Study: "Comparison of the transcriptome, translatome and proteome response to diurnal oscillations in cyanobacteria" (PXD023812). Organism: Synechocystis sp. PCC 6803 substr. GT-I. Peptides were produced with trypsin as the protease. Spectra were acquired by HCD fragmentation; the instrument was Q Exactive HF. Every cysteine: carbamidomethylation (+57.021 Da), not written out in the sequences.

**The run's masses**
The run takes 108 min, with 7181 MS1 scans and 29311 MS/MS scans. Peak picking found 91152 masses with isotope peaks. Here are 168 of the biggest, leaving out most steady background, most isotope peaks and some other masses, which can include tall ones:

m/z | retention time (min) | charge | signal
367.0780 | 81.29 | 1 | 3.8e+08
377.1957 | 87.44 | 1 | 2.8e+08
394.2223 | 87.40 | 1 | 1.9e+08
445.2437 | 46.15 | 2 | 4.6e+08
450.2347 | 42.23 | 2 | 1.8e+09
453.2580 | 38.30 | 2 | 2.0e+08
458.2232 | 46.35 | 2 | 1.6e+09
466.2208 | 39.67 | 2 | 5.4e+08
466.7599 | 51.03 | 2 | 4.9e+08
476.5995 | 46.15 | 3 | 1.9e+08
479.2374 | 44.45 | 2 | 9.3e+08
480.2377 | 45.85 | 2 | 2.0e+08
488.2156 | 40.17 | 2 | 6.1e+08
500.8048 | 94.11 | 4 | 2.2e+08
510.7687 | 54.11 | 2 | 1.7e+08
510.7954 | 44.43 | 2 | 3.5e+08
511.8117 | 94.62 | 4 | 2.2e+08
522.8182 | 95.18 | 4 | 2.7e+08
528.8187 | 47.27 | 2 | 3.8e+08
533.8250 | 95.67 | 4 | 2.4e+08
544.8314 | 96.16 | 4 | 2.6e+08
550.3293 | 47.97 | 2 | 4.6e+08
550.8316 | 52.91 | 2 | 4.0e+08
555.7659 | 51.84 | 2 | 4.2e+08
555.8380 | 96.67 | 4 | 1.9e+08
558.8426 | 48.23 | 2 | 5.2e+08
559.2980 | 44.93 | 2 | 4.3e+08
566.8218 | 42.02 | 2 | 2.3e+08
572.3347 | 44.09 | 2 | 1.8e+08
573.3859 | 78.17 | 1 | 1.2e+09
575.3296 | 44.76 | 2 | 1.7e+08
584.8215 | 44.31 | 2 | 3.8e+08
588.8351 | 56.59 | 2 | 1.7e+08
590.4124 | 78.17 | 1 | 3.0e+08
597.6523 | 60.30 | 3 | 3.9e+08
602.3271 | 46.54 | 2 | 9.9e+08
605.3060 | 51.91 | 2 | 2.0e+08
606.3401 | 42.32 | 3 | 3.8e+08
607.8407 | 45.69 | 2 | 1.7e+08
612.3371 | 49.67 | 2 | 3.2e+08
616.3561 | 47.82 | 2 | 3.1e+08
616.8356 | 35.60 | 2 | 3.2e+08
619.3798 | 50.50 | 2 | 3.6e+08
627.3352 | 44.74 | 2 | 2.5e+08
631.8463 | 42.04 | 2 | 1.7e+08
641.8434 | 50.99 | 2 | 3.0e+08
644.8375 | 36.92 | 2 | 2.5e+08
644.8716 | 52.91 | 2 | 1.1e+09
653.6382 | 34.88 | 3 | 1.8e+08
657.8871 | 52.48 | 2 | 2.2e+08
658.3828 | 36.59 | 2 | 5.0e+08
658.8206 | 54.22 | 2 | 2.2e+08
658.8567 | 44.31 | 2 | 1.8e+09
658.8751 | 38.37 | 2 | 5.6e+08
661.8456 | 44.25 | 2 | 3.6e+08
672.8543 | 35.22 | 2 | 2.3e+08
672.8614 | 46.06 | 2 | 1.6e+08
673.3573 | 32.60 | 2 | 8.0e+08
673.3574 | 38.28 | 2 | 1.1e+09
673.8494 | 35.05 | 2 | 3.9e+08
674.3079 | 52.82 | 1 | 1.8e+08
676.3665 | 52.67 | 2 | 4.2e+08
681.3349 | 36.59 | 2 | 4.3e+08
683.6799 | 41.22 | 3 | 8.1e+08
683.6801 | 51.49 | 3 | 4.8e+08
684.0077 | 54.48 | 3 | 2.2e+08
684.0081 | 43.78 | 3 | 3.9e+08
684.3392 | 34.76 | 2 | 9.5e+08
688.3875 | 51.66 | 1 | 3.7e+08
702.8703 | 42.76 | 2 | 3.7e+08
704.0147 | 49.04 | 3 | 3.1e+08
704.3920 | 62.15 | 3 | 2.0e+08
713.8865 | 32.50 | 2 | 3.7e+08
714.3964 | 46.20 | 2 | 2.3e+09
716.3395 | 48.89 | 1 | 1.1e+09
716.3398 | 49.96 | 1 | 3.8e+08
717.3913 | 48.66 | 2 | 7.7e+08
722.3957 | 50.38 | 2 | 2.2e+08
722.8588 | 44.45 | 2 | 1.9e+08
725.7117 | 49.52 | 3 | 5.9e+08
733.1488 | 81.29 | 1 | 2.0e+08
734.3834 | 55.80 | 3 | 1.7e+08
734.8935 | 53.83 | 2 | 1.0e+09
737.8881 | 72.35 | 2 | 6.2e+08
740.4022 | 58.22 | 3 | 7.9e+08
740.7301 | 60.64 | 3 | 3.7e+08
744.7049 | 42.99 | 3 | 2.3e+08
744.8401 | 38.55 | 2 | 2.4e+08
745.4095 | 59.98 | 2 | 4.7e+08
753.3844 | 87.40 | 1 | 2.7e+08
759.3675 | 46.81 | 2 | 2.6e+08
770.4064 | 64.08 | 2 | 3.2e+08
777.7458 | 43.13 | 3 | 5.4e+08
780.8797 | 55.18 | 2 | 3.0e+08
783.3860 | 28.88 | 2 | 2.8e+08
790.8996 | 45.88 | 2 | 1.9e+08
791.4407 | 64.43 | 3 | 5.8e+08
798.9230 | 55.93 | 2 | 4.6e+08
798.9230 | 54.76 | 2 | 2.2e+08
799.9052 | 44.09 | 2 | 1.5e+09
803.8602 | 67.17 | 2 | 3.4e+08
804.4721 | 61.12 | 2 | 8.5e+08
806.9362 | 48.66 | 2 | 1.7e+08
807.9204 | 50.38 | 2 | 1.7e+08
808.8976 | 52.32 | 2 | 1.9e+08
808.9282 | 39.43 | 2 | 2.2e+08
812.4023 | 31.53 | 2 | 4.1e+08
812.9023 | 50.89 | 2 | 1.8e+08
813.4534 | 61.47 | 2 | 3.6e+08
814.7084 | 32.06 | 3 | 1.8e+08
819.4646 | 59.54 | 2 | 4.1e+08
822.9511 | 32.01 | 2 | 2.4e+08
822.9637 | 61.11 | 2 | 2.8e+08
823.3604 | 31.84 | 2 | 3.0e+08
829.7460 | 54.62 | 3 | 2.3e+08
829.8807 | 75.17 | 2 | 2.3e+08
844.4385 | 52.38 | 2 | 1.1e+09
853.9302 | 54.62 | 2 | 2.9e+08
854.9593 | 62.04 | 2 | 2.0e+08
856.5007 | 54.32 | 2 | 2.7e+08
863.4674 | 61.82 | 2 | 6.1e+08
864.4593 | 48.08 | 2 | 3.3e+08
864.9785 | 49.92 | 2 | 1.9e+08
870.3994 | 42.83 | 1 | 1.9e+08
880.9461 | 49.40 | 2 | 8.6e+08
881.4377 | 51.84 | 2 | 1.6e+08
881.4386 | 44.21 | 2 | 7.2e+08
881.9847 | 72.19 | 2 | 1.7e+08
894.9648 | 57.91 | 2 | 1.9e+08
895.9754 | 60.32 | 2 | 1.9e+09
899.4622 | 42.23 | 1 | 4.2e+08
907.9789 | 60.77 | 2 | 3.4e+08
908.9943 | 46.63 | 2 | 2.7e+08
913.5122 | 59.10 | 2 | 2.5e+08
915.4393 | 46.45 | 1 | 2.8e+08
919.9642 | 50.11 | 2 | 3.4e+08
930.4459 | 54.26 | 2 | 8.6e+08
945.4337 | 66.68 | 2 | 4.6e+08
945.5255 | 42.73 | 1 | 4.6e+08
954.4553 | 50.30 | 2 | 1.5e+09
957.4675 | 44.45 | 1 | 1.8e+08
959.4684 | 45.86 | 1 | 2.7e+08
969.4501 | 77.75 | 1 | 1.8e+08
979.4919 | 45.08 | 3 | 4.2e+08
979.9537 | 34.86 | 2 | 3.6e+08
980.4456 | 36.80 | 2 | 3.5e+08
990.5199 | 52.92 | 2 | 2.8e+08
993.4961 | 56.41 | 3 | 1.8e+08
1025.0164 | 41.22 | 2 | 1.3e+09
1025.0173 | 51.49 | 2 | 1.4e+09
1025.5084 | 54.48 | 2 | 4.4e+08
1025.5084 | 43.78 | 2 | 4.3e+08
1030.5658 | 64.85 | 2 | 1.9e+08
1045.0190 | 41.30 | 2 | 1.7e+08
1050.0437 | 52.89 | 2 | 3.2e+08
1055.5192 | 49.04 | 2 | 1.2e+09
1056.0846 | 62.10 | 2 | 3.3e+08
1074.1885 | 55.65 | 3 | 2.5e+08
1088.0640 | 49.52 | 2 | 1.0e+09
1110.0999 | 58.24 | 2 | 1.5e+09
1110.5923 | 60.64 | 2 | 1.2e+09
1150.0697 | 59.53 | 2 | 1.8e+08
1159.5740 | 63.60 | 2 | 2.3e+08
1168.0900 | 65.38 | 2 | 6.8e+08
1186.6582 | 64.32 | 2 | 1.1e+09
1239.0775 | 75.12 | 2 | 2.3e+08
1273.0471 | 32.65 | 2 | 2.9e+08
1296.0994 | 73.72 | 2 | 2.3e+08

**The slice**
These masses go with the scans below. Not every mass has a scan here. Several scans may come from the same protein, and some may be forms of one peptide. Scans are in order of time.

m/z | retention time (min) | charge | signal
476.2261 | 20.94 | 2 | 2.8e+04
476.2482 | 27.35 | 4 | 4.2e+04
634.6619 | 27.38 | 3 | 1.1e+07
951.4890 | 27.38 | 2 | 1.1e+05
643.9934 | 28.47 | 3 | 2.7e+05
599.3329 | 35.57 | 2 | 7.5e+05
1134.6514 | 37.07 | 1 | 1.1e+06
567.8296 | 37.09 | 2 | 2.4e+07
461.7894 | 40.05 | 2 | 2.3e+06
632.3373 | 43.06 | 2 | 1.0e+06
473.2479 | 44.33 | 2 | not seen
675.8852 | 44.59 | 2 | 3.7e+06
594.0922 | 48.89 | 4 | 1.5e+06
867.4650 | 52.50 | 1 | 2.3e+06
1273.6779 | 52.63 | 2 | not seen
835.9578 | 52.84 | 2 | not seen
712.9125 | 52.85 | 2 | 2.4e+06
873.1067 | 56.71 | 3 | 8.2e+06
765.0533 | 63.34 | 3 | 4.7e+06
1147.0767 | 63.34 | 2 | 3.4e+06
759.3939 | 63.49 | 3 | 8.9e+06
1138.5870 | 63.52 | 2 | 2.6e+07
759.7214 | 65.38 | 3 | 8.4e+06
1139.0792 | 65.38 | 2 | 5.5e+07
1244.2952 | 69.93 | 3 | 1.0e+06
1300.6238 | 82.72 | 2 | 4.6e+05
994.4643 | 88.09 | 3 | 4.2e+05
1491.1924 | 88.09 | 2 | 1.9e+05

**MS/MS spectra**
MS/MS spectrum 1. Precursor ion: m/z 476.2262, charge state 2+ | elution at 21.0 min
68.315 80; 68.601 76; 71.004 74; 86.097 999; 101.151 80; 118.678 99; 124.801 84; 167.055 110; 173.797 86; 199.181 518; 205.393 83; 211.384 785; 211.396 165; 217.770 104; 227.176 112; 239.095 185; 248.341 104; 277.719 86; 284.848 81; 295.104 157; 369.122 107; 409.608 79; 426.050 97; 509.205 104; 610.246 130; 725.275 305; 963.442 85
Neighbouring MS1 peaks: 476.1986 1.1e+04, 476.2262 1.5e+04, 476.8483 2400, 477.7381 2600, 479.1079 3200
Best match: LLDTSCDK (confidence 90%)
Peak identities: 86.097 -> L/I immonium, 199.181 -> a2+, 725.275 -> y6+, 610.246 -> y5+, 227.176 -> b2+, 509.205 -> y4+

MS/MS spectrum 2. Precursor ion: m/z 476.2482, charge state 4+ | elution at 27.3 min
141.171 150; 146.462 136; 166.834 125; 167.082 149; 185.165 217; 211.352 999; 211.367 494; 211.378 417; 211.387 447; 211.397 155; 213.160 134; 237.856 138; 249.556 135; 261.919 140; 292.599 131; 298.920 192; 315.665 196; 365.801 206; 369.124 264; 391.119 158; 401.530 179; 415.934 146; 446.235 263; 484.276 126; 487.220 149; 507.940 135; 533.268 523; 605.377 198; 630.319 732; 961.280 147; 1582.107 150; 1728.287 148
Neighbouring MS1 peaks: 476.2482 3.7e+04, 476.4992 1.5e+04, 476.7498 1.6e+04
Best match: IVLAHAPGAEPSEPSSPSR (confidence 90%)
Peak identities: 630.319 -> y6+, 533.268 -> y5+, 446.235 -> y4+, 185.165 -> a2+, 605.377 -> b6+, 315.665 -> y6++, 213.160 -> b2+

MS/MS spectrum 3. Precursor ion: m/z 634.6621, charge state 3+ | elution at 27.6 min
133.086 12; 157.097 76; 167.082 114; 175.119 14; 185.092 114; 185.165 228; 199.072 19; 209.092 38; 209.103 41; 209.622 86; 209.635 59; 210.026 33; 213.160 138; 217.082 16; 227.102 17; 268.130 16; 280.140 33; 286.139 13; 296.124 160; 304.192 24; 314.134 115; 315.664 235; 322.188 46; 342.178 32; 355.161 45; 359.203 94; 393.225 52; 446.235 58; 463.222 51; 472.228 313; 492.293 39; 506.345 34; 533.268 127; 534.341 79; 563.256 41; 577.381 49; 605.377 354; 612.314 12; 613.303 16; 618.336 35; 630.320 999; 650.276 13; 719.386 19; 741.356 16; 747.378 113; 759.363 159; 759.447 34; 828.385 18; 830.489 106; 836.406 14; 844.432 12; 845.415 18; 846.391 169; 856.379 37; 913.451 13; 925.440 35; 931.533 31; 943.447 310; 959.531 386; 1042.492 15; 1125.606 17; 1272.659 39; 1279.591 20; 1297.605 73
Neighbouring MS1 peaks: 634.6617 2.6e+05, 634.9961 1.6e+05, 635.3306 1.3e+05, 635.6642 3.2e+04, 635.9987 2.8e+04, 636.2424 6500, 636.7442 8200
Same neutral mass as scan 2, at another charge and at about the same time. Shared peaks include that scan's b2+, b6+, y4+, y5+, y6+ and y6++.
Best match: IVLAHAPGAEPSEPSSPSR (confidence 99%)
Peak identities: 630.320 -> y6+, 959.531 -> b10+, 605.377 -> b6+, 472.228 -> y9++, 943.447 -> y9+, 315.664 -> y6++, 185.165 -> a2+, 846.391 -> y8+, 296.124 -> int(EPS-H2O), 759.363 -> y7+, 213.160 -> b2+, 533.268 -> y5+, 314.134 -> int(EPS), 167.082 -> int(PS-H2O), 185.092 -> int(PS), 830.489 -> b9+, 359.203 -> y3+, 534.341 -> b5+, 157.097 -> int(PS-CO), 1297.605 -> y13+, 446.235 -> y4+, 393.225 -> int(LAHA), 463.222 -> y9-H2O++, 577.381 -> a6+, 322.188 -> int(LAH), 355.161 -> int(PGAE), 209.103 -> int(AH), 1272.659 -> b13+, 209.092 -> int(EP-H2O), 925.440 -> y9-H2O+, 759.447 -> b8+, 506.345 -> a5+, 280.140 -> int(AHA), 342.178 -> y3-NH3+, 931.533 -> a10+, 1279.591 -> y13-H2O+, 199.072 -> int(SE-H2O), 828.385 -> y8-H2O+, 845.415 -> y17++, 227.102 -> int(EP), 1125.606 -> b12-H2O+, 217.082 -> int(SE), 741.356 -> y7-H2O+, 836.406 -> y17-H2O++, 175.119 -> y1+, 612.314 -> y6-H2O+

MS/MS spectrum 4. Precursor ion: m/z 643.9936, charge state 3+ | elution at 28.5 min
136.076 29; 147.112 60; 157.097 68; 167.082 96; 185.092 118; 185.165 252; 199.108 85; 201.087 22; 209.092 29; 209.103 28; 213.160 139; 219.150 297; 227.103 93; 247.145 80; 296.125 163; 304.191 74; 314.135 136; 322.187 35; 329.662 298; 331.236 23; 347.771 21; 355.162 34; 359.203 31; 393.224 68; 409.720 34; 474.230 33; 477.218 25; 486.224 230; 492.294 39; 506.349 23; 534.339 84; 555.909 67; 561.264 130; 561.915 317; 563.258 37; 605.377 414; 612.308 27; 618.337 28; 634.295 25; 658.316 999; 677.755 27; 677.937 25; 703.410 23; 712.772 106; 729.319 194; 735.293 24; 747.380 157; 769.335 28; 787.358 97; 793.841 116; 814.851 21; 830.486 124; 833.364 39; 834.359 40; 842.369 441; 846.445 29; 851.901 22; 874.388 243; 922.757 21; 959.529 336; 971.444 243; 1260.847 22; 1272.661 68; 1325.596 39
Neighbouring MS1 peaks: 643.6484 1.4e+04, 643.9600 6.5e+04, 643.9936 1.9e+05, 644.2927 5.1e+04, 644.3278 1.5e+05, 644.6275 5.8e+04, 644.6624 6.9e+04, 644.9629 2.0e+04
Compared with scan 3, the neutral mass is about 27.99 Da heavier. Recurring here: scan 3's b2+, b5+, b6+, b9+, b10+, b13+ and y3+. Moved by the same mass, divided by the ion's charge: scan 3's y4+ to 474.230, y5+ to 561.264, y6+ to 658.316, y6++ to 329.662, y7+ to 787.358.
Best match: IVLAHAPGAEPSEPSS(fo)PSR (confidence 80%)
Peak identities: 658.316 -> y6+, 605.377 -> b6+, 959.529 -> b10+, 329.662 -> y6++, 185.165 -> a2+, 874.388 -> y8+, 971.444 -> y9+, 486.224 -> y9++, 296.125 -> int(EPS-H2O), 213.160 -> b2+, 314.135 -> int(EPS), 561.264 -> y5+, 830.486 -> b9+, 185.092 -> int(PS), 787.358 -> y7+, 167.082 -> int(PS-H2O), 227.103 -> int(EP), 199.108 -> int(EP-CO), 534.339 -> b5+, 393.224 -> int(LAHA), 157.097 -> int(PS-CO), 1272.661 -> b13+, 1325.596 -> y13+, 322.187 -> int(LAH), 355.162 -> int(PGAE), 474.230 -> y4+, 359.203 -> y3+, 209.092 -> int(EP-H2O), 209.103 -> int(AH), 477.218 -> y9-H2O++, 201.087 -> int(AE)

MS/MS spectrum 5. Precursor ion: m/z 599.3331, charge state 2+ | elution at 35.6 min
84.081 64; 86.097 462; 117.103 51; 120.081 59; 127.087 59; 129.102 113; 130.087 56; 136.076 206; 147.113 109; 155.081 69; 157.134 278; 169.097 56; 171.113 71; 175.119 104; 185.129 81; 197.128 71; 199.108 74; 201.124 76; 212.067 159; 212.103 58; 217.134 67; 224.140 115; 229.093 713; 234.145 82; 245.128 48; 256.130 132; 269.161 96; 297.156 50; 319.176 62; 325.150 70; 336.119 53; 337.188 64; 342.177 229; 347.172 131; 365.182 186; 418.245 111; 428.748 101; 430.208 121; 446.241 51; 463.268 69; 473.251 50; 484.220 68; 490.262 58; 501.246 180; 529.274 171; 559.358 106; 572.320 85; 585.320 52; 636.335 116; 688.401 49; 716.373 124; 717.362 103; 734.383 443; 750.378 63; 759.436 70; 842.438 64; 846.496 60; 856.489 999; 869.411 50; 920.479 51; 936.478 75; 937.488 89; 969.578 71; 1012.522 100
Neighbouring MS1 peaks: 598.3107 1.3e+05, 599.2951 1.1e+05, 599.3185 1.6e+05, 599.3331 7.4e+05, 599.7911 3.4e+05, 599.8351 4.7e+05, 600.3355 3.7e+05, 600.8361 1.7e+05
Best match: NNLPAEGTLIR (confidence 99%)
Peak identities: 856.489 -> y8+, 229.093 -> b2+, 86.097 -> L/I immonium, 342.177 -> b3+, 212.067 -> b2-NH3+, 559.358 -> y5+, 175.119 -> y1+, 428.748 -> y8++, 969.578 -> y9+, 759.436 -> y7+, 325.150 -> b3-NH3+, 688.401 -> y6+

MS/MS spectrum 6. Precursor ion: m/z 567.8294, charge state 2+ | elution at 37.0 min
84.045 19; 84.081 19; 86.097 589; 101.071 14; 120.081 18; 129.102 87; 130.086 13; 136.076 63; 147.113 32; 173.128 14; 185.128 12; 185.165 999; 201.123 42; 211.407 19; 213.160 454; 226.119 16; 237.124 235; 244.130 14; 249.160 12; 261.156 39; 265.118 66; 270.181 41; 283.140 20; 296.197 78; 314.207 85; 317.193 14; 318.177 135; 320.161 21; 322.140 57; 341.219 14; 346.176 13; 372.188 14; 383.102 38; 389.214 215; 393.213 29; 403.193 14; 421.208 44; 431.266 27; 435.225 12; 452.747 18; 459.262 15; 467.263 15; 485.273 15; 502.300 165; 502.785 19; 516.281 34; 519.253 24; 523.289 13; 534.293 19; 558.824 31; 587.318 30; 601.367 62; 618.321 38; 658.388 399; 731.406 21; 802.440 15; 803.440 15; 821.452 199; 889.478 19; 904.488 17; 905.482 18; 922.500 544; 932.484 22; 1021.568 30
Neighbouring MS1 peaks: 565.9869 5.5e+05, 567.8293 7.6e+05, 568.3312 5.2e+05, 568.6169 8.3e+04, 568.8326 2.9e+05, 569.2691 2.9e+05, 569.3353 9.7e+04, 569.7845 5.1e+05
Best match: LVTYGVLAGNK (confidence 99%)
Peak identities: 185.165 -> a2+, 86.097 -> L/I immonium, 922.500 -> y9+, 213.160 -> b2+, 658.388 -> y7+, 237.124 -> int(TY-CO), 389.214 -> y4+, 821.452 -> y8+, 502.300 -> y5+, 318.177 -> y3+, 129.102 -> y1-H2O+, 314.207 -> b3+, 296.197 -> b3-H2O+, 265.118 -> int(TY), 136.076 -> Y immonium, 601.367 -> y6+, 322.140 -> int(TYG), 421.208 -> int(VTYG), 201.123 -> int(VT), 270.181 -> int(GVL), 261.156 -> y2+, 516.281 -> b5-H2O+, 147.113 -> y1+, 558.824 -> prec-H2O++, 1021.568 -> y10+, 320.161 -> int(YGV), 84.081 -> K-NH3 immonium, 534.293 -> b5+, 452.747 -> y9-H2O++, 904.488 -> y9-H2O+, 485.273 -> y5-NH3+, 459.262 -> b4-H2O+, 173.128 -> int(VT-CO), 372.188 -> y4-NH3+, 341.219 -> int(GVLA), 244.130 -> y2-NH3+, 130.086 -> y1-NH3+, 185.128 -> int(LA)

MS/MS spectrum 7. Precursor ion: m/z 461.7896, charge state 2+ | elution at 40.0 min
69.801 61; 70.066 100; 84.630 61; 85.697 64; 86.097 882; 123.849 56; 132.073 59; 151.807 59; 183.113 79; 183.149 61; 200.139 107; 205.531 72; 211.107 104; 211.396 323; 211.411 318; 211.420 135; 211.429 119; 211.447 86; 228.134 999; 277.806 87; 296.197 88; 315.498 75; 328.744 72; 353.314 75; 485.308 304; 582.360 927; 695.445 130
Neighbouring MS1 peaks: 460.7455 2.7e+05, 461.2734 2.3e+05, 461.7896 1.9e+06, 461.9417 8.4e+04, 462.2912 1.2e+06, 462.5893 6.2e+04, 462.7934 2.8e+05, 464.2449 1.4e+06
Best match: LNLPPIAGK (confidence 90%)
Peak identities: 228.134 -> b2+, 582.360 -> y6+, 86.097 -> L/I immonium, 485.308 -> y5+, 695.445 -> y7+, 200.139 -> a2+, 211.107 -> b2-NH3+, 70.066 -> P immonium

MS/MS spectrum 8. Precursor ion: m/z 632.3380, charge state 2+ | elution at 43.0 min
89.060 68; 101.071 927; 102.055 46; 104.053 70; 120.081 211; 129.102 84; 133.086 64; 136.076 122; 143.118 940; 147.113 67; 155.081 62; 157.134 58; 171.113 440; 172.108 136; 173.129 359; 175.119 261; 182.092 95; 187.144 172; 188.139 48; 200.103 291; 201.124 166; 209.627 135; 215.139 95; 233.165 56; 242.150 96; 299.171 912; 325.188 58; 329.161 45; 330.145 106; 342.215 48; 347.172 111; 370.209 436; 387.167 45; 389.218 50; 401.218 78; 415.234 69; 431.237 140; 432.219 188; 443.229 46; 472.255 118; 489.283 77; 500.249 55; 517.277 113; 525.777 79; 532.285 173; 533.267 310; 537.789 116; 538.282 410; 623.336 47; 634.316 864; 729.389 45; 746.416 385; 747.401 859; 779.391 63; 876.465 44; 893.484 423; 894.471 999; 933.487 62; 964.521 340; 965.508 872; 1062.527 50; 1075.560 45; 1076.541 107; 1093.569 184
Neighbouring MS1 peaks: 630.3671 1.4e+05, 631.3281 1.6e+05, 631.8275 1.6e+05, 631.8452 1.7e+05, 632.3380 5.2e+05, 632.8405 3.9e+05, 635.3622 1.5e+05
Best match: GIQAFLTTGAQ(deam)R (confidence 90%)
Peak identities: 894.471 -> y8+, 143.118 -> a2+, 101.071 -> Q immonium, 299.171 -> b3+, 965.508 -> y9+, 634.316 -> y6+, 747.401 -> y7+, 171.113 -> b2+, 370.209 -> b4+, 538.282 -> y10-H2O++, 533.267 -> y5+, 200.103 -> int(QA), 175.119 -> y1+, 120.081 -> F immonium, 432.219 -> y4+, 1093.569 -> y10+, 187.144 -> int(LT-CO), 172.108 -> int(QA-CO), 517.277 -> b5+, 347.172 -> int(QAF), 1076.541 -> y10-NH3+, 242.150 -> int(IQ), 215.139 -> int(LT), 489.283 -> a5+, 500.249 -> b5-NH3+, 342.215 -> a4+, 623.336 -> prec-H2O++, 1075.560 -> y10-H2O+, 729.389 -> y7-H2O+, 876.465 -> y8-H2O+

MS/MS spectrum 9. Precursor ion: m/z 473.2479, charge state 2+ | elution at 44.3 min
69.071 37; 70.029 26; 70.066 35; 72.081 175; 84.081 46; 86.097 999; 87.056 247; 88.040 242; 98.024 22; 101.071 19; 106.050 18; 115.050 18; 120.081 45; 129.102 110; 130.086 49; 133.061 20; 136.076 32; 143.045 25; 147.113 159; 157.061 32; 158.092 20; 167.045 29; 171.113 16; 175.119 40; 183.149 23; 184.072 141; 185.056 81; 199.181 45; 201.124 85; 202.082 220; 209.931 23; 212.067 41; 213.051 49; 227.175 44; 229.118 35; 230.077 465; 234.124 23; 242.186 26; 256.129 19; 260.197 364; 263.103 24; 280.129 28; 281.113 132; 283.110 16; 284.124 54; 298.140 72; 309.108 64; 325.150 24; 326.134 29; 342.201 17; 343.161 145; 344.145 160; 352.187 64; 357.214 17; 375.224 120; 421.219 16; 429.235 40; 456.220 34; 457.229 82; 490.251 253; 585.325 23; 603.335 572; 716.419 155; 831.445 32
Best match: NDILDDLK (confidence 99%)
Peak identities: 86.097 -> L/I immonium, 603.335 -> y5+, 230.077 -> b2+, 260.197 -> y2+, 490.251 -> y4+, 87.056 -> a1+, 88.040 -> D immonium, 202.082 -> a2+, 344.145 -> int(LDD), 147.113 -> y1+, 716.419 -> y6+, 343.161 -> b3+, 375.224 -> y3+, 129.102 -> y1-H2O+, 201.124 -> int(DI-CO), 457.229 -> int(DILD), 213.051 -> b2-NH3+, 130.086 -> y1-NH3+, 84.081 -> K-NH3 immonium, 199.181 -> int(IL-CO), 227.175 -> int(IL), 212.067 -> b2-H2O+, 229.118 -> int(DI), 831.445 -> y7+, 326.134 -> b3-NH3+, 242.186 -> y2-H2O+, 325.150 -> b3-H2O+, 585.325 -> y5-H2O+, 357.214 -> y3-H2O+, 342.201 -> int(DIL)

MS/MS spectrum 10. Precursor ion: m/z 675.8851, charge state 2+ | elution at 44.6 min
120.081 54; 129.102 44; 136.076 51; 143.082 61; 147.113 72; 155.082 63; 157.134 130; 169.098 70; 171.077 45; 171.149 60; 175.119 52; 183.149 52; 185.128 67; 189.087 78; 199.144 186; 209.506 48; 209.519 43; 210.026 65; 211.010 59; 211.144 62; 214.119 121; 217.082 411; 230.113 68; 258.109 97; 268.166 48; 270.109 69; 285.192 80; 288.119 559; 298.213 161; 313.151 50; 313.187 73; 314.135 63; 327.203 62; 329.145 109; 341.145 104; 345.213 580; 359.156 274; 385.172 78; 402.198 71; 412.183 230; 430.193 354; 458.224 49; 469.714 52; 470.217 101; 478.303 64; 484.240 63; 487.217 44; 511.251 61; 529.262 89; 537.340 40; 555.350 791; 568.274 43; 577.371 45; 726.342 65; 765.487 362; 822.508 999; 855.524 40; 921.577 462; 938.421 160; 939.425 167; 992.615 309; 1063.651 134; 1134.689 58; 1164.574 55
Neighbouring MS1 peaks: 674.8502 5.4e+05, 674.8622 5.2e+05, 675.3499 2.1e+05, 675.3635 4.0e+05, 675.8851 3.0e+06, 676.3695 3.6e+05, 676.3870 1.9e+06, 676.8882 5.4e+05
Best match: TN(deam)AAAVGPIPLPTK (confidence 98%)
Peak identities: 822.508 -> y8+, 555.350 -> y5+, 345.213 -> y3+, 288.119 -> b3+, 921.577 -> y9+, 217.082 -> b2+, 765.487 -> y7+, 430.193 -> b5+, 992.615 -> y10+, 359.156 -> b4+, 412.183 -> b5-H2O+, 1063.651 -> y11+, 214.119 -> int(AAA), 329.145 -> int(N(deam)AAA), 341.145 -> b4-H2O+, 258.109 -> int(N(deam)AA), 529.262 -> b6+, 189.087 -> a2+, 313.187 -> int(AAAV), 147.113 -> y1+, 402.198 -> a5+, 270.109 -> b3-H2O+, 155.082 -> int(GP), 327.203 -> y3-H2O+, 211.144 -> int(PI), 143.082 -> int(AA), 511.251 -> b6-H2O+, 1134.689 -> y12+, 183.149 -> int(PI-CO), 268.166 -> int(GPI), 129.102 -> y1-H2O+, 568.274 -> b7-H2O+, 537.340 -> y5-H2O+

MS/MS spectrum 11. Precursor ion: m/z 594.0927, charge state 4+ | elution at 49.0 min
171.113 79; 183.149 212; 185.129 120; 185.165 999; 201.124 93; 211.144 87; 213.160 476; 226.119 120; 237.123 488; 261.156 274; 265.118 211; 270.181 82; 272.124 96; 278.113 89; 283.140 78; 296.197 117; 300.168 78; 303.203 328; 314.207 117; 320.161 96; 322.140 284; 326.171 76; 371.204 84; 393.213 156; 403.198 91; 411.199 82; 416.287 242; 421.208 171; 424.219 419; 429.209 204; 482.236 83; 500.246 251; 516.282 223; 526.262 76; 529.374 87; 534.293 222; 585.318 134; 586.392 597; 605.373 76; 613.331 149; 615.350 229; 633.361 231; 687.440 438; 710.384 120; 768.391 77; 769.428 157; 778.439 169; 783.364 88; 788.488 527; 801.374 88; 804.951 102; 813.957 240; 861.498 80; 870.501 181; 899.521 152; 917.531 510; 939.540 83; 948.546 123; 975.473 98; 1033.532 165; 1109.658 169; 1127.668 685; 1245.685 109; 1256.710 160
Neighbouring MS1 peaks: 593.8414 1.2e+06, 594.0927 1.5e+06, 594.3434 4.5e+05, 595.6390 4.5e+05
Best match: LVTYGVLAGNKEPIETTGLIGVK picked at isotope +1 (confidence 99%)
Peak identities: 185.165 -> a2+, 1127.668 -> y11+, 586.392 -> y6+, 788.488 -> y8+, 917.531 -> y9+, 237.123 -> int(TY-CO), 213.160 -> b2+, 687.440 -> y7+, 303.203 -> y3+, 322.140 -> int(TYG), 416.287 -> y4+, 813.957 -> y16++, 633.361 -> b6+, 615.350 -> b6-H2O+, 516.282 -> b5-H2O+, 534.293 -> b5+, 183.149 -> int(PI-CO), 265.118 -> int(TY), 429.209 -> int(GNKE), 870.501 -> y17++, 421.208 -> int(VTYG), 1109.658 -> y11-H2O+, 778.439 -> y15++, 1256.710 -> y12+, 769.428 -> y15-H2O++, 899.521 -> y9-H2O+, 948.546 -> y19++, 185.129 -> int(LA), 296.197 -> b3-H2O+, 314.207 -> b3+, 1245.685 -> b12+, 804.951 -> y16-H2O++, 320.161 -> int(YGV), 201.124 -> int(VT), 529.374 -> y5+, 211.144 -> int(PI), 371.204 -> int(AGNK), 939.540 -> y19-H2O++, 270.181 -> int(GVL), 861.498 -> y17-H2O++, 171.113 -> int(GL), 300.168 -> int(GNK)

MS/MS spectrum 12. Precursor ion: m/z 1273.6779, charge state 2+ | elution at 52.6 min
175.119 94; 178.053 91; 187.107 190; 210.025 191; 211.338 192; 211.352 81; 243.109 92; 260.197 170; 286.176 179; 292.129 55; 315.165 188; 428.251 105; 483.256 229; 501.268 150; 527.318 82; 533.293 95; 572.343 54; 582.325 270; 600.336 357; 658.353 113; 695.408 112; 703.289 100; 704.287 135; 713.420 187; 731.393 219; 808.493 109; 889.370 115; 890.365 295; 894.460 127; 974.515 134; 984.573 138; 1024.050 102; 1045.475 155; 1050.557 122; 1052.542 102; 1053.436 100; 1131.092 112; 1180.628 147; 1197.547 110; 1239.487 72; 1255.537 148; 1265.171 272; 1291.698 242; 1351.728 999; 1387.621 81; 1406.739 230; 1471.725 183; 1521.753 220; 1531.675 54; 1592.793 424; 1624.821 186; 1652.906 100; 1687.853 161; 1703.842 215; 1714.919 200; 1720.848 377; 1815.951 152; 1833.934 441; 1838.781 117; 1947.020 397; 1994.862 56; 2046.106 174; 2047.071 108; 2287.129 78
Best match: SVVSQVILQADDQLRYPTSGELK (confidence 99%)
Peak identities: 1833.934 -> y16+, 1592.793 -> y14+, 1947.020 -> y17+, 1720.848 -> y15+, 600.336 -> b6+, 1265.171 -> prec-NH3++, 582.325 -> b6-H2O+, 1291.698 -> y11+, 1406.739 -> y12+, 483.256 -> b5-H2O+, 1521.753 -> y13+, 731.393 -> y7+, 187.107 -> b2+, 315.165 -> int(VSQ), 713.420 -> b7+, 286.176 -> b3+, 260.197 -> y2+, 1815.951 -> b16+, 501.268 -> b5+, 1180.628 -> y21++, 894.460 -> y8+, 1050.557 -> y9+, 1131.092 -> y20++, 695.408 -> b7-H2O+, 808.493 -> b8-H2O+, 428.251 -> y4-H2O+, 1652.906 -> b15+, 533.293 -> y5+, 572.343 -> a6+

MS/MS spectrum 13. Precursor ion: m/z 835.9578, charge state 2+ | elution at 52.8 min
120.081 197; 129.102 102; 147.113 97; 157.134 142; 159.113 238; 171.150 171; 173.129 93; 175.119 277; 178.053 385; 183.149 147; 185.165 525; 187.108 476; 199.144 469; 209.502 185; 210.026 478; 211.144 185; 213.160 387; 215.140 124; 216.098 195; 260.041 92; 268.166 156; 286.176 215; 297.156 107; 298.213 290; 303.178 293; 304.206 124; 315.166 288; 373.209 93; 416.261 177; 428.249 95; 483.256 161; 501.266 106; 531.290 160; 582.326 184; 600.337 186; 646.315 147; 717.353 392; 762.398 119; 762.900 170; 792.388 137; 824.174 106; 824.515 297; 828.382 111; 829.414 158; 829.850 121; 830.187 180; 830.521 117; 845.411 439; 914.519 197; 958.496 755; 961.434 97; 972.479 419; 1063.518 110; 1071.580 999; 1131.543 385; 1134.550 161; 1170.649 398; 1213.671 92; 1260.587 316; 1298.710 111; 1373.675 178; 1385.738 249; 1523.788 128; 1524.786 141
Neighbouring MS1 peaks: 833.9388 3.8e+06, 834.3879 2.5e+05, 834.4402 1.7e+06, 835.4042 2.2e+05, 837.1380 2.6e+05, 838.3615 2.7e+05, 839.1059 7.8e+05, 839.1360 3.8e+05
Compared with scan 12, this peptide measures about 875.44 Da lighter. Shared peaks include scan 12's b2+, b3+, b5+ and b6+. Moved by the same mass: scan 12's y9+ to 175.119 (y1+ here), y11+ to 416.261 (y3+ here), y12+ to 531.290 (y4+ here), y13+ to 646.315 (y5+ here), y14+ to 717.353 (y6+ here).
Best match: SVVSQVILQADDQLR (confidence 99%)
Peak identities: 1071.580 -> y9+, 958.496 -> y8+, 185.165 -> int(VI-CO), 187.108 -> b2+, 199.144 -> int(VV), 845.411 -> y7+, 1170.649 -> y10+, 717.353 -> y6+, 213.160 -> int(VI), 315.166 -> int(VSQ), 175.119 -> y1+, 1385.738 -> y12+, 159.113 -> a2+, 286.176 -> b3+, 216.098 -> int(SQ), 600.337 -> b6+, 582.326 -> b6-H2O+, 416.261 -> y3+, 171.150 -> int(VV-CO), 483.256 -> b5-H2O+, 531.290 -> y4+, 268.166 -> b3-H2O+, 646.315 -> y5+, 828.382 -> y7-NH3+, 1298.710 -> y11+, 297.156 -> int(VSQ-H2O), 501.266 -> b5+, 428.249 -> int(SQVI), 373.209 -> b4+

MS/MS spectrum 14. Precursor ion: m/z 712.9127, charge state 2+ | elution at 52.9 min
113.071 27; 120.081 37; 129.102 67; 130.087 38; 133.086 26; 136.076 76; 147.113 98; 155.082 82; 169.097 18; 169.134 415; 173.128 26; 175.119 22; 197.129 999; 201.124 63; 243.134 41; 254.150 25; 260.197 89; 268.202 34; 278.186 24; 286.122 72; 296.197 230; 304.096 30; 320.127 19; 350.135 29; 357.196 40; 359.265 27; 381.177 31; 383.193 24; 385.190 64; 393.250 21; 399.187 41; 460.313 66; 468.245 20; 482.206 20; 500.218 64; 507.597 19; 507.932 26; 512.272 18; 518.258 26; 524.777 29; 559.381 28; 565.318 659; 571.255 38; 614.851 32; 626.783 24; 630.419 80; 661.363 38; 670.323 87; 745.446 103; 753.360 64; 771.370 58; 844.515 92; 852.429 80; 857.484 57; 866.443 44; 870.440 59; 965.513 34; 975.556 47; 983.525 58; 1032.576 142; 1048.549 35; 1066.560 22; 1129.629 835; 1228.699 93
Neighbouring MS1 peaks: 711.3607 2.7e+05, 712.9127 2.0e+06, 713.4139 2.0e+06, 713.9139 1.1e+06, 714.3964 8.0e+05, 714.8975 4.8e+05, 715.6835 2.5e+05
Best match: VPVPGMVDAVTVLK (confidence 99%)
Peak identities: 197.129 -> b2+, 1129.629 -> y11+, 565.318 -> y11++, 169.134 -> a2+, 296.197 -> b3+, 1032.576 -> y10+, 745.446 -> y7+, 147.113 -> y1+, 1228.699 -> y12+, 844.515 -> y8+, 260.197 -> y2+, 155.082 -> int(PG), 630.419 -> y6+, 286.122 -> int(PGM), 129.102 -> y1-H2O+, 460.313 -> y4+, 385.190 -> int(VPGM), 500.218 -> int(PGMVD), 201.124 -> int(VT), 975.556 -> y9+, 866.443 -> b9+, 571.255 -> int(PGMVDA), 130.087 -> y1-NH3+, 1048.549 -> b11-H2O+, 268.202 -> a3+, 965.513 -> b10+, 614.851 -> y12++, 559.381 -> y5+, 359.265 -> y3+, 173.128 -> int(VT-CO), 254.150 -> int(VPG), 278.186 -> b3-H2O+, 1066.560 -> b11+, 393.250 -> b4+

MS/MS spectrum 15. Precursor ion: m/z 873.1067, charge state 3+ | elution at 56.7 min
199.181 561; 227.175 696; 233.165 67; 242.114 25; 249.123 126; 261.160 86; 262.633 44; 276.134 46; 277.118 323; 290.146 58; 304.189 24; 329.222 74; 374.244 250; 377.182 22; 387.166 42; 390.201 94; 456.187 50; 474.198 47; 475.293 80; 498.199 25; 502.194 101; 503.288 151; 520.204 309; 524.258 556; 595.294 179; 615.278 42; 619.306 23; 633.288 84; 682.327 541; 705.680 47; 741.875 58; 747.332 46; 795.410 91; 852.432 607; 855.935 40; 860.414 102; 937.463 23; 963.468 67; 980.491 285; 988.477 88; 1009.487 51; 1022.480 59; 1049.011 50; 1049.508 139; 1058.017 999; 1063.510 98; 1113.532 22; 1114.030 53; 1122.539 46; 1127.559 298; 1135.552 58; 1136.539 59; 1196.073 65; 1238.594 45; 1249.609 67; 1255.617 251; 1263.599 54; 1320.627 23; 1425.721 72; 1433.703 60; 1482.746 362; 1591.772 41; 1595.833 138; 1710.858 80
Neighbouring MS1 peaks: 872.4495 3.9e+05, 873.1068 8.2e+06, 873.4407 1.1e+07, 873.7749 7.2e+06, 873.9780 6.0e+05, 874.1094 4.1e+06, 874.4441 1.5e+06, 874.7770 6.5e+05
Best match: ILFEPGSYDIGGIQFQGISAPHDR (confidence 99%)
Peak identities: 1058.017 -> y20++, 227.175 -> b2+, 852.432 -> y8+, 199.181 -> a2+, 524.258 -> y4+, 682.327 -> y6+, 1482.746 -> y14+, 277.118 -> int(FE), 520.204 -> int(PGSYD), 1127.559 -> y10+, 980.491 -> y9+, 1255.617 -> y11+, 374.244 -> b3+, 595.294 -> y5+, 503.288 -> b4+, 1049.508 -> y20-NH3++, 1595.833 -> y15+, 249.123 -> int(FE-CO), 390.201 -> int(LFE), 795.410 -> y7+, 261.160 -> int(LF), 633.288 -> int(PGSYDI), 1710.858 -> y16+, 475.293 -> a4+, 1425.721 -> y13+, 233.165 -> int(LF-CO), 963.468 -> y9-NH3+, 1249.609 -> b12+, 1196.073 -> y22++, 1022.480 -> b9+, 741.875 -> y14++, 290.146 -> y2+, 1114.030 -> y21-NH3++, 1009.487 -> y19++, 1049.011 -> y20-H2O++, 276.134 -> int(QF), 1122.539 -> y21++, 1238.594 -> y11-NH3+, 262.633 -> y4++, 855.935 -> y16++, 242.114 -> int(PGS), 619.306 -> y11-H2O++, 937.463 -> y17++, 1113.532 -> y21-H2O++

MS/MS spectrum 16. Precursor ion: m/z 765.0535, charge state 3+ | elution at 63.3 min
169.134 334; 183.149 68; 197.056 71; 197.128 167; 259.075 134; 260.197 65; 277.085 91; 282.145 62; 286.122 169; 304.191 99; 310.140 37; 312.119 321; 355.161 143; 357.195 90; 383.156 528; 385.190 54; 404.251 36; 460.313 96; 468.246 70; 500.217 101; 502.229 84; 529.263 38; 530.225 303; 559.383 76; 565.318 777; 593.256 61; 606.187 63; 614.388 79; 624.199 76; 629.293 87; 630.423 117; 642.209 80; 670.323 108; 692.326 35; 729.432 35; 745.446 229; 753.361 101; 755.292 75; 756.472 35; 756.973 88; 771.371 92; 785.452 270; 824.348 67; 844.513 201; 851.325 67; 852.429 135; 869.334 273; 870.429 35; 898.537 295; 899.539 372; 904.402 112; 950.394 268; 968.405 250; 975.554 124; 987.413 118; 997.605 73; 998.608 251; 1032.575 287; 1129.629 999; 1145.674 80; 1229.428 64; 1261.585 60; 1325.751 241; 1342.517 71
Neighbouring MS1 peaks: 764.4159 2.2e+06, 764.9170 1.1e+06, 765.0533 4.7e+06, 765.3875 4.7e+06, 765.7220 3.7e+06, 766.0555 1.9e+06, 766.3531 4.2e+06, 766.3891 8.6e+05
Compared with scan 14, the neutral mass is about 868.33 Da heavier. The peaks in common include scan 14's y5+, y6+, y7+, y8+, y9+, y10+, y11+ and y11++. Shifted by that mass: scan 14's b4+ to 1261.585 (b11+ here).
Best match: EM(ox)YN(deam)SLNVPVPGMVDAVTVLK (confidence 95%)
Peak identities: 1129.629 -> y11+, 565.318 -> y11++, 169.134 -> int(VP-CO), 1032.575 -> y10+, 869.334 -> b7+, 950.394 -> b8-H2O+, 968.405 -> b8+, 1325.751 -> y13+, 745.446 -> y7+, 844.513 -> y8+, 286.122 -> int(PGM), 197.128 -> int(VP), 259.075 -> b2-H2O+, 975.554 -> y9+, 630.423 -> y6+, 904.402 -> b8-CH4SO+, 500.217 -> int(PGMVD), 460.313 -> y4+, 277.085 -> b2+, 642.209 -> b5+, 624.199 -> b5-H2O+, 559.383 -> y5+, 755.292 -> b6+, 851.325 -> b7-H2O+, 260.197 -> y2+, 1261.585 -> b11+, 385.190 -> int(VPGM)

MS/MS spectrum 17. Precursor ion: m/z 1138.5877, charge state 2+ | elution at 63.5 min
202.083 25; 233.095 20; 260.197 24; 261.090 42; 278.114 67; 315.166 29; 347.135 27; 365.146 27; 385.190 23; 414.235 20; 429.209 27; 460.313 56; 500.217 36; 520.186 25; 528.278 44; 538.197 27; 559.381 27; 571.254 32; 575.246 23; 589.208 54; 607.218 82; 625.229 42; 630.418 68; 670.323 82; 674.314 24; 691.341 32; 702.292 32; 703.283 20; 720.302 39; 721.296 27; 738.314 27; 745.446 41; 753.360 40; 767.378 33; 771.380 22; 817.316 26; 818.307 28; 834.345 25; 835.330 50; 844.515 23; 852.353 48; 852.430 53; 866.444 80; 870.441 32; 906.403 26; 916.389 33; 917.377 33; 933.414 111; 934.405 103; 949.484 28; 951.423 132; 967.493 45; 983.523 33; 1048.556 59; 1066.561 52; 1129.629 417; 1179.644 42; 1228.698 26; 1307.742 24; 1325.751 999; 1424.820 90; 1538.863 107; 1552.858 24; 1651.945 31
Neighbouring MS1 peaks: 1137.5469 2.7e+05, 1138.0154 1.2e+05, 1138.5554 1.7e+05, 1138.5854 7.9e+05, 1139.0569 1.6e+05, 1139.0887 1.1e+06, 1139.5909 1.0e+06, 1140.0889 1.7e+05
Against scan 14, this peptide measures about 851.35 Da heavier. The peaks in common include that scan's y2+, y4+, y5+, y6+, y7+, y8+, y11+ and y12+.
Best match: EMYNSLNVPVPGMVDAVTVLK (confidence 99%)
Peak identities: 1325.751 -> y13+, 1129.629 -> y11+, 951.423 -> b8+, 933.414 -> b8-H2O+, 1538.863 -> y15+, 934.405 -> b8-NH3+, 1424.820 -> y14+, 607.218 -> b5-H2O+, 630.418 -> y6+, 278.114 -> int(YN), 460.313 -> y4+, 835.330 -> b7-NH3+, 852.353 -> b7+, 625.229 -> b5+, 261.090 -> b2+, 745.446 -> y7+, 720.302 -> b6-H2O+, 500.217 -> int(PGMVD), 571.254 -> int(PGMVDA), 1651.945 -> y16+, 315.166 -> int(NSL), 365.146 -> int(YNS), 538.197 -> b4+, 738.314 -> b6+, 429.209 -> int(NSLN), 347.135 -> int(YNS-H2O), 559.381 -> y5+, 1228.698 -> y12+, 202.083 -> int(NS), 834.345 -> b7-H2O+, 520.186 -> b4-H2O+, 1307.742 -> y13-H2O+, 260.197 -> y2+, 844.515 -> y8+, 385.190 -> int(VPGM), 233.095 -> a2+, 414.235 -> int(SLNV)

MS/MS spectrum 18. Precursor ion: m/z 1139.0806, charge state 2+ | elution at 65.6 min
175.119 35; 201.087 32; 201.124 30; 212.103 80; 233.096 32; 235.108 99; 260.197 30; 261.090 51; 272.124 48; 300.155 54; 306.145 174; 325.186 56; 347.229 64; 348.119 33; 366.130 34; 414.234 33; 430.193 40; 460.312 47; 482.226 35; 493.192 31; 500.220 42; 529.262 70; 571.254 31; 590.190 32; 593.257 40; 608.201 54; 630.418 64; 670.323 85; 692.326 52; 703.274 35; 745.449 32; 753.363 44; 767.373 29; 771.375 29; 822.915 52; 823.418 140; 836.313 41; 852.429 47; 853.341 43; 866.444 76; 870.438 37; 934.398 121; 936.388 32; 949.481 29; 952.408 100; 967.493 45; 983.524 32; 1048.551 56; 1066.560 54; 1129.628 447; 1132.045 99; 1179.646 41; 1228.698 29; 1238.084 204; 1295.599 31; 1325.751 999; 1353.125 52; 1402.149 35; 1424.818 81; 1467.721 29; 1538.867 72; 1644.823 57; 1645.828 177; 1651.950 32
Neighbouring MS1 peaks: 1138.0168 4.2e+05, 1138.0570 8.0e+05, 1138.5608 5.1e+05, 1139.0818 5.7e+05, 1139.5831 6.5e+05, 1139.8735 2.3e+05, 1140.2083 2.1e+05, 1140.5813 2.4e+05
Compared with scan 17, the neutral mass is about 0.99 Da heavier. The peaks in common include that scan's y6+, y7+, y11+, y12+, y13+, y14+, y15+ and y16+. Moved by the same mass: scan 17's b7+ to 853.341, b8+ to 952.408.
Best match: EMYN(deam)SLNVPVPGMVDAVTVLK (confidence 95%)
Peak identities: 1325.751 -> y13+, 1129.628 -> y11+, 934.398 -> b8-H2O+, 952.408 -> b8+, 1424.818 -> y14+, 1538.867 -> y15+, 630.418 -> y6+, 608.201 -> b5-H2O+, 261.090 -> b2+, 460.312 -> y4+, 853.341 -> b7+, 500.220 -> int(PGMVD), 836.313 -> b7-NH3+, 430.193 -> int(N(deam)SLN), 366.130 -> int(YN(deam)S), 414.234 -> int(SLNV), 348.119 -> int(YN(deam)S-H2O), 233.096 -> a2+, 745.449 -> y7+, 1651.950 -> y16+, 571.254 -> int(PGMVDA), 260.197 -> y2+, 201.124 -> int(SL), 1228.698 -> y12+

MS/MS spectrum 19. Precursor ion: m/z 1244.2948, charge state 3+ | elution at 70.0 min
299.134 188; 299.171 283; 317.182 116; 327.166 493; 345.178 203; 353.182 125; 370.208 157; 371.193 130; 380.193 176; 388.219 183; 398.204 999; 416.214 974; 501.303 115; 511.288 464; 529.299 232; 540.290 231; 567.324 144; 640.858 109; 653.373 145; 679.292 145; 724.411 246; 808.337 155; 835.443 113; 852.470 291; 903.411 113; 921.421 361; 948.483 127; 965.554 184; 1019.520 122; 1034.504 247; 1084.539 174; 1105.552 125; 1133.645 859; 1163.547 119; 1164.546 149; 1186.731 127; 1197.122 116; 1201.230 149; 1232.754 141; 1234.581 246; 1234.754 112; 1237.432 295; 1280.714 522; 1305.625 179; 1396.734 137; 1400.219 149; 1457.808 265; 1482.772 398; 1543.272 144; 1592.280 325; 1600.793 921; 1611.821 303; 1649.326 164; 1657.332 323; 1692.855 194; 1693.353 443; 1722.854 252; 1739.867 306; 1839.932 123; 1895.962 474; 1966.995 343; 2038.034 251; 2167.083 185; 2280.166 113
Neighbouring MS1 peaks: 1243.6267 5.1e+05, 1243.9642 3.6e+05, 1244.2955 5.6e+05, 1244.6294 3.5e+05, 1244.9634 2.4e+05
Best match: SGTVAIN(deam)GTEYLELLEAAGVQESDFPAIQAIQQHK picked at isotope +2 (confidence 90%)
Peak identities: 398.204 -> b5-H2O+, 416.214 -> b5+, 1600.793 -> y29++, 1133.645 -> y10+, 1280.714 -> y11+, 327.166 -> b4-H2O+, 1895.962 -> y17+, 511.288 -> b6-H2O+, 1693.353 -> y31++ 13C, 1482.772 -> y13+, 1966.995 -> y18+, 1592.280 -> y29-NH3++, 1657.332 -> y30++, 1739.867 -> y15+, 1611.821 -> y14+, 852.470 -> y7+, 299.171 -> int(AAGV), 1722.854 -> y15-NH3+, 2038.034 -> y19+, 724.411 -> y6+, 529.299 -> b6+, 540.290 -> y4+, 345.178 -> b4+, 1692.855 -> y31++, 2167.083 -> y20+, 965.554 -> y8+, 388.219 -> a5+, 370.208 -> int(IQQ), 653.373 -> y5+, 567.324 -> y10++, 1543.272 -> y28++, 948.483 -> y17++, 1019.520 -> y19++, 1197.122 -> y22++, 317.182 -> a4+, 501.303 -> a6+, 835.443 -> y7-NH3+, 2280.166 -> y21+, 640.858 -> y11++

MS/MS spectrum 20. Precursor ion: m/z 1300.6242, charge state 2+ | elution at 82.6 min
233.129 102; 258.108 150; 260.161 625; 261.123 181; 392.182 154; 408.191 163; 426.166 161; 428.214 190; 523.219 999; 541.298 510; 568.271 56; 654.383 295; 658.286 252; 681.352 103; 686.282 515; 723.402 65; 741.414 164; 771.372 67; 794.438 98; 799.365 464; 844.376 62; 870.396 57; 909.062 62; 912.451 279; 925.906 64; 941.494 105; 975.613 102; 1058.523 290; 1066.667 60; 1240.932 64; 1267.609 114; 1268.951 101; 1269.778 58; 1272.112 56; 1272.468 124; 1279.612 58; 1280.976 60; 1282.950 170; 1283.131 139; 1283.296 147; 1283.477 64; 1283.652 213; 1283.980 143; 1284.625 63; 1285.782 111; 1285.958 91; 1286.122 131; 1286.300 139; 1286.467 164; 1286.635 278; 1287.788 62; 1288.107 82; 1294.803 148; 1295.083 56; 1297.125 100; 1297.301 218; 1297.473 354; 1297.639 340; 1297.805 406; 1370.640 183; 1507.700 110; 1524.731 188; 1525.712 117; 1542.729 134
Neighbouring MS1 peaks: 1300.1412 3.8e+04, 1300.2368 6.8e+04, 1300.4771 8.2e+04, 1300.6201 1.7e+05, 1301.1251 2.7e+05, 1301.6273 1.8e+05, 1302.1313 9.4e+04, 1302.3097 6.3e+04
Best match: DAALGLLSAEDANETAPYFDYIIQ (confidence 90%)
Peak identities: 523.219 -> int(PYFD), 260.161 -> y2+, 686.282 -> int(PYFDY), 541.298 -> b6+, 799.365 -> int(PYFDYI), 654.383 -> b7+, 1058.523 -> y8+, 428.214 -> b5+, 1524.731 -> b16-H2O+, 1370.640 -> b14+, 741.414 -> b8+, 408.191 -> int(PYF), 426.166 -> int(YFD), 392.182 -> int(DYI), 258.108 -> b3+, 1542.729 -> b16+, 1525.712 -> b16-NH3+, 941.494 -> b10+, 794.438 -> b9-H2O+, 723.402 -> b8-H2O+

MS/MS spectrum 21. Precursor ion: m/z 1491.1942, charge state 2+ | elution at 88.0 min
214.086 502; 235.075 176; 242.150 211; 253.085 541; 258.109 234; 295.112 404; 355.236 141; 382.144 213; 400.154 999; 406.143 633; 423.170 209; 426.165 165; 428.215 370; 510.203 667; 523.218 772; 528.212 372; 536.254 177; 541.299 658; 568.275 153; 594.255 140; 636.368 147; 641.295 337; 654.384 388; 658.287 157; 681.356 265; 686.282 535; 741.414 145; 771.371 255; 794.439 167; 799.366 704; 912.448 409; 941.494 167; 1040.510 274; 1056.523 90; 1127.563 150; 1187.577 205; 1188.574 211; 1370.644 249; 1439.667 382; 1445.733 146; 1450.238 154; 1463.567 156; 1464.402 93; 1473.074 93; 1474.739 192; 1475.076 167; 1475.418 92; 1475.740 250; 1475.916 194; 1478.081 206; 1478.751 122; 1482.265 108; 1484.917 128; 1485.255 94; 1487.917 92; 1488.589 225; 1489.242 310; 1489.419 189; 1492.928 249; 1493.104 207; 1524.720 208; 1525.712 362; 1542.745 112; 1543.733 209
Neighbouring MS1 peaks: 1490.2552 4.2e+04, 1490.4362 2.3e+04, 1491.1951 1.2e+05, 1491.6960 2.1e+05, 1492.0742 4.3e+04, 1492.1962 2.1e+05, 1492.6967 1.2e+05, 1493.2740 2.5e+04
Against scan 20, this peptide measures about 381.14 Da heavier. Shared peaks include scan 20's b3+, b5+, b6+, b7+, b8+, b10+ and b14+. Shifted by that mass: that scan's y2+ to 641.295 (y5+ here), y8+ to 1439.667 (y11+ here).
Best match: DAALGLLSAEDANETAPYFDYIIQFM(ox)S (confidence 99%)
Peak identities: 400.154 -> y3+, 523.218 -> int(PYFD), 799.366 -> int(PYFDYI), 510.203 -> y4-H2O+, 541.299 -> b6+, 253.085 -> y2+, 686.282 -> int(PYFDY), 295.112 -> int(FM(ox)), 654.384 -> b7+, 1439.667 -> y11+, 528.212 -> y4+, 428.215 -> b5+, 1525.712 -> b16-NH3+, 641.295 -> y5+, 1370.644 -> b14+, 258.109 -> b3+, 382.144 -> y3-H2O+, 242.150 -> int(IQ), 423.170 -> int(QFM(ox)), 1524.720 -> b16-H2O+, 536.254 -> int(IQFM(ox)), 235.075 -> y2-H2O+, 794.439 -> b9-H2O+, 941.494 -> b10+, 426.165 -> int(YFD), 1127.563 -> b12+, 636.368 -> b7-H2O+, 741.414 -> b8+, 355.236 -> int(IIQ), 1056.523 -> b11+

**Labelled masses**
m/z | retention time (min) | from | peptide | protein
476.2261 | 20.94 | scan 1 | LLDTSCDK | rpsJ
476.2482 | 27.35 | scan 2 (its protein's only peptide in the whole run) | IVLAHAPGAEPSEPSSPSR | NarL subfamily (P74298) (rests on one peptide)
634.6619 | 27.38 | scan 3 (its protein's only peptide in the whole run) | IVLAHAPGAEPSEPSSPSR | NarL subfamily (P74298) (rests on one peptide)
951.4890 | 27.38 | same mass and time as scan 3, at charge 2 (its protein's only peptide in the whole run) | IVLAHAPGAEPSEPSSPSR | NarL subfamily (P74298) (rests on one peptide)
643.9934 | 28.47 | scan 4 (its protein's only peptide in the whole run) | IVLAHAPGAEPSEPSS(fo)PSR (uncertain) | NarL subfamily (P74298), if the peptide is right (rests on one peptide)
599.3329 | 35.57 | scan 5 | NNLPAEGTLIR | Slr2005 protein (P73222)
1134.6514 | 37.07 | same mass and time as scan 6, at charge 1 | LVTYGVLAGNK | apcD
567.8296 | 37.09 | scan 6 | LVTYGVLAGNK | apcD
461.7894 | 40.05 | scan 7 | LNLPPIAGK | Slr1535 protein (P73420)
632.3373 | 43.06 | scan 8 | GIQAFLTTGAQ(deam)R | apcD
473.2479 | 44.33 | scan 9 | NDILDDLK | Slr1535 protein (P73420)
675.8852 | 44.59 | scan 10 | TN(deam)AAAVGPIPLPTK | rpsJ
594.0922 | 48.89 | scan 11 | LVTYGVLAGNKEPIETTGLIGVK picked at isotope +1 | apcD
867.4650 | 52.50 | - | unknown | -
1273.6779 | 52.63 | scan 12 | SVVSQVILQADDQLRYPTSGELK | apcD
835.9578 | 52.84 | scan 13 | SVVSQVILQADDQLR | apcD
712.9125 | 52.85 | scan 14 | VPVPGMVDAVTVLK | apcD
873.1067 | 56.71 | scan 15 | ILFEPGSYDIGGIQFQGISAPHDR | Slr2005 protein (P73222)
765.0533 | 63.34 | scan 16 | EM(ox)YN(deam)SLNVPVPGMVDAVTVLK | apcD
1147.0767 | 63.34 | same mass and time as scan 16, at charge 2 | EM(ox)YN(deam)SLNVPVPGMVDAVTVLK | apcD
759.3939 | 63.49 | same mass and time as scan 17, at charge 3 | EMYNSLNVPVPGMVDAVTVLK | apcD
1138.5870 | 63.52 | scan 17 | EMYNSLNVPVPGMVDAVTVLK | apcD
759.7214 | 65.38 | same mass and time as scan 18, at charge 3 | EMYN(deam)SLNVPVPGMVDAVTVLK | apcD
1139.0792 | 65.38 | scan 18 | EMYN(deam)SLNVPVPGMVDAVTVLK | apcD
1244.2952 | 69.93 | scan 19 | SGTVAIN(deam)GTEYLELLEAAGVQESDFPAIQAIQQHK picked at isotope +2 | Slr1535 protein (P73420)
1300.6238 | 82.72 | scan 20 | DAALGLLSAEDANETAPYFDYIIQ | apcD
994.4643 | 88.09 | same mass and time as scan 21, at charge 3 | DAALGLLSAEDANETAPYFDYIIQFM(ox)S | apcD
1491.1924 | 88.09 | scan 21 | DAALGLLSAEDANETAPYFDYIIQFM(ox)S | apcD

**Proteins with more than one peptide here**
- Scans 1 and 10: 2 peptides of Small ribosomal subunit protein uS10 (rpsJ, P74226). These scans cover residues 20-27 and 35-48 of its 105 residues.
- Scans 5 and 15: 2 peptides of Slr2005 protein (slr2005, P73222). These scans cover residues 101-124 and 242-252 of its 261 residues.
- Scans 6, 8, 11, 12, 13, 14, 16, 17, 18, 20 and 21: 9 peptides of Allophycocyanin subunit alpha-B (apcD, P72870). These scans cover residues 2-36 and 91-161 of its 161 residues.
- Scans 7, 9 and 19: 3 peptides of Slr1535 protein (slr1535, P73420). These scans cover residues 10-18, 130-137 and 336-370 of its 489 residues.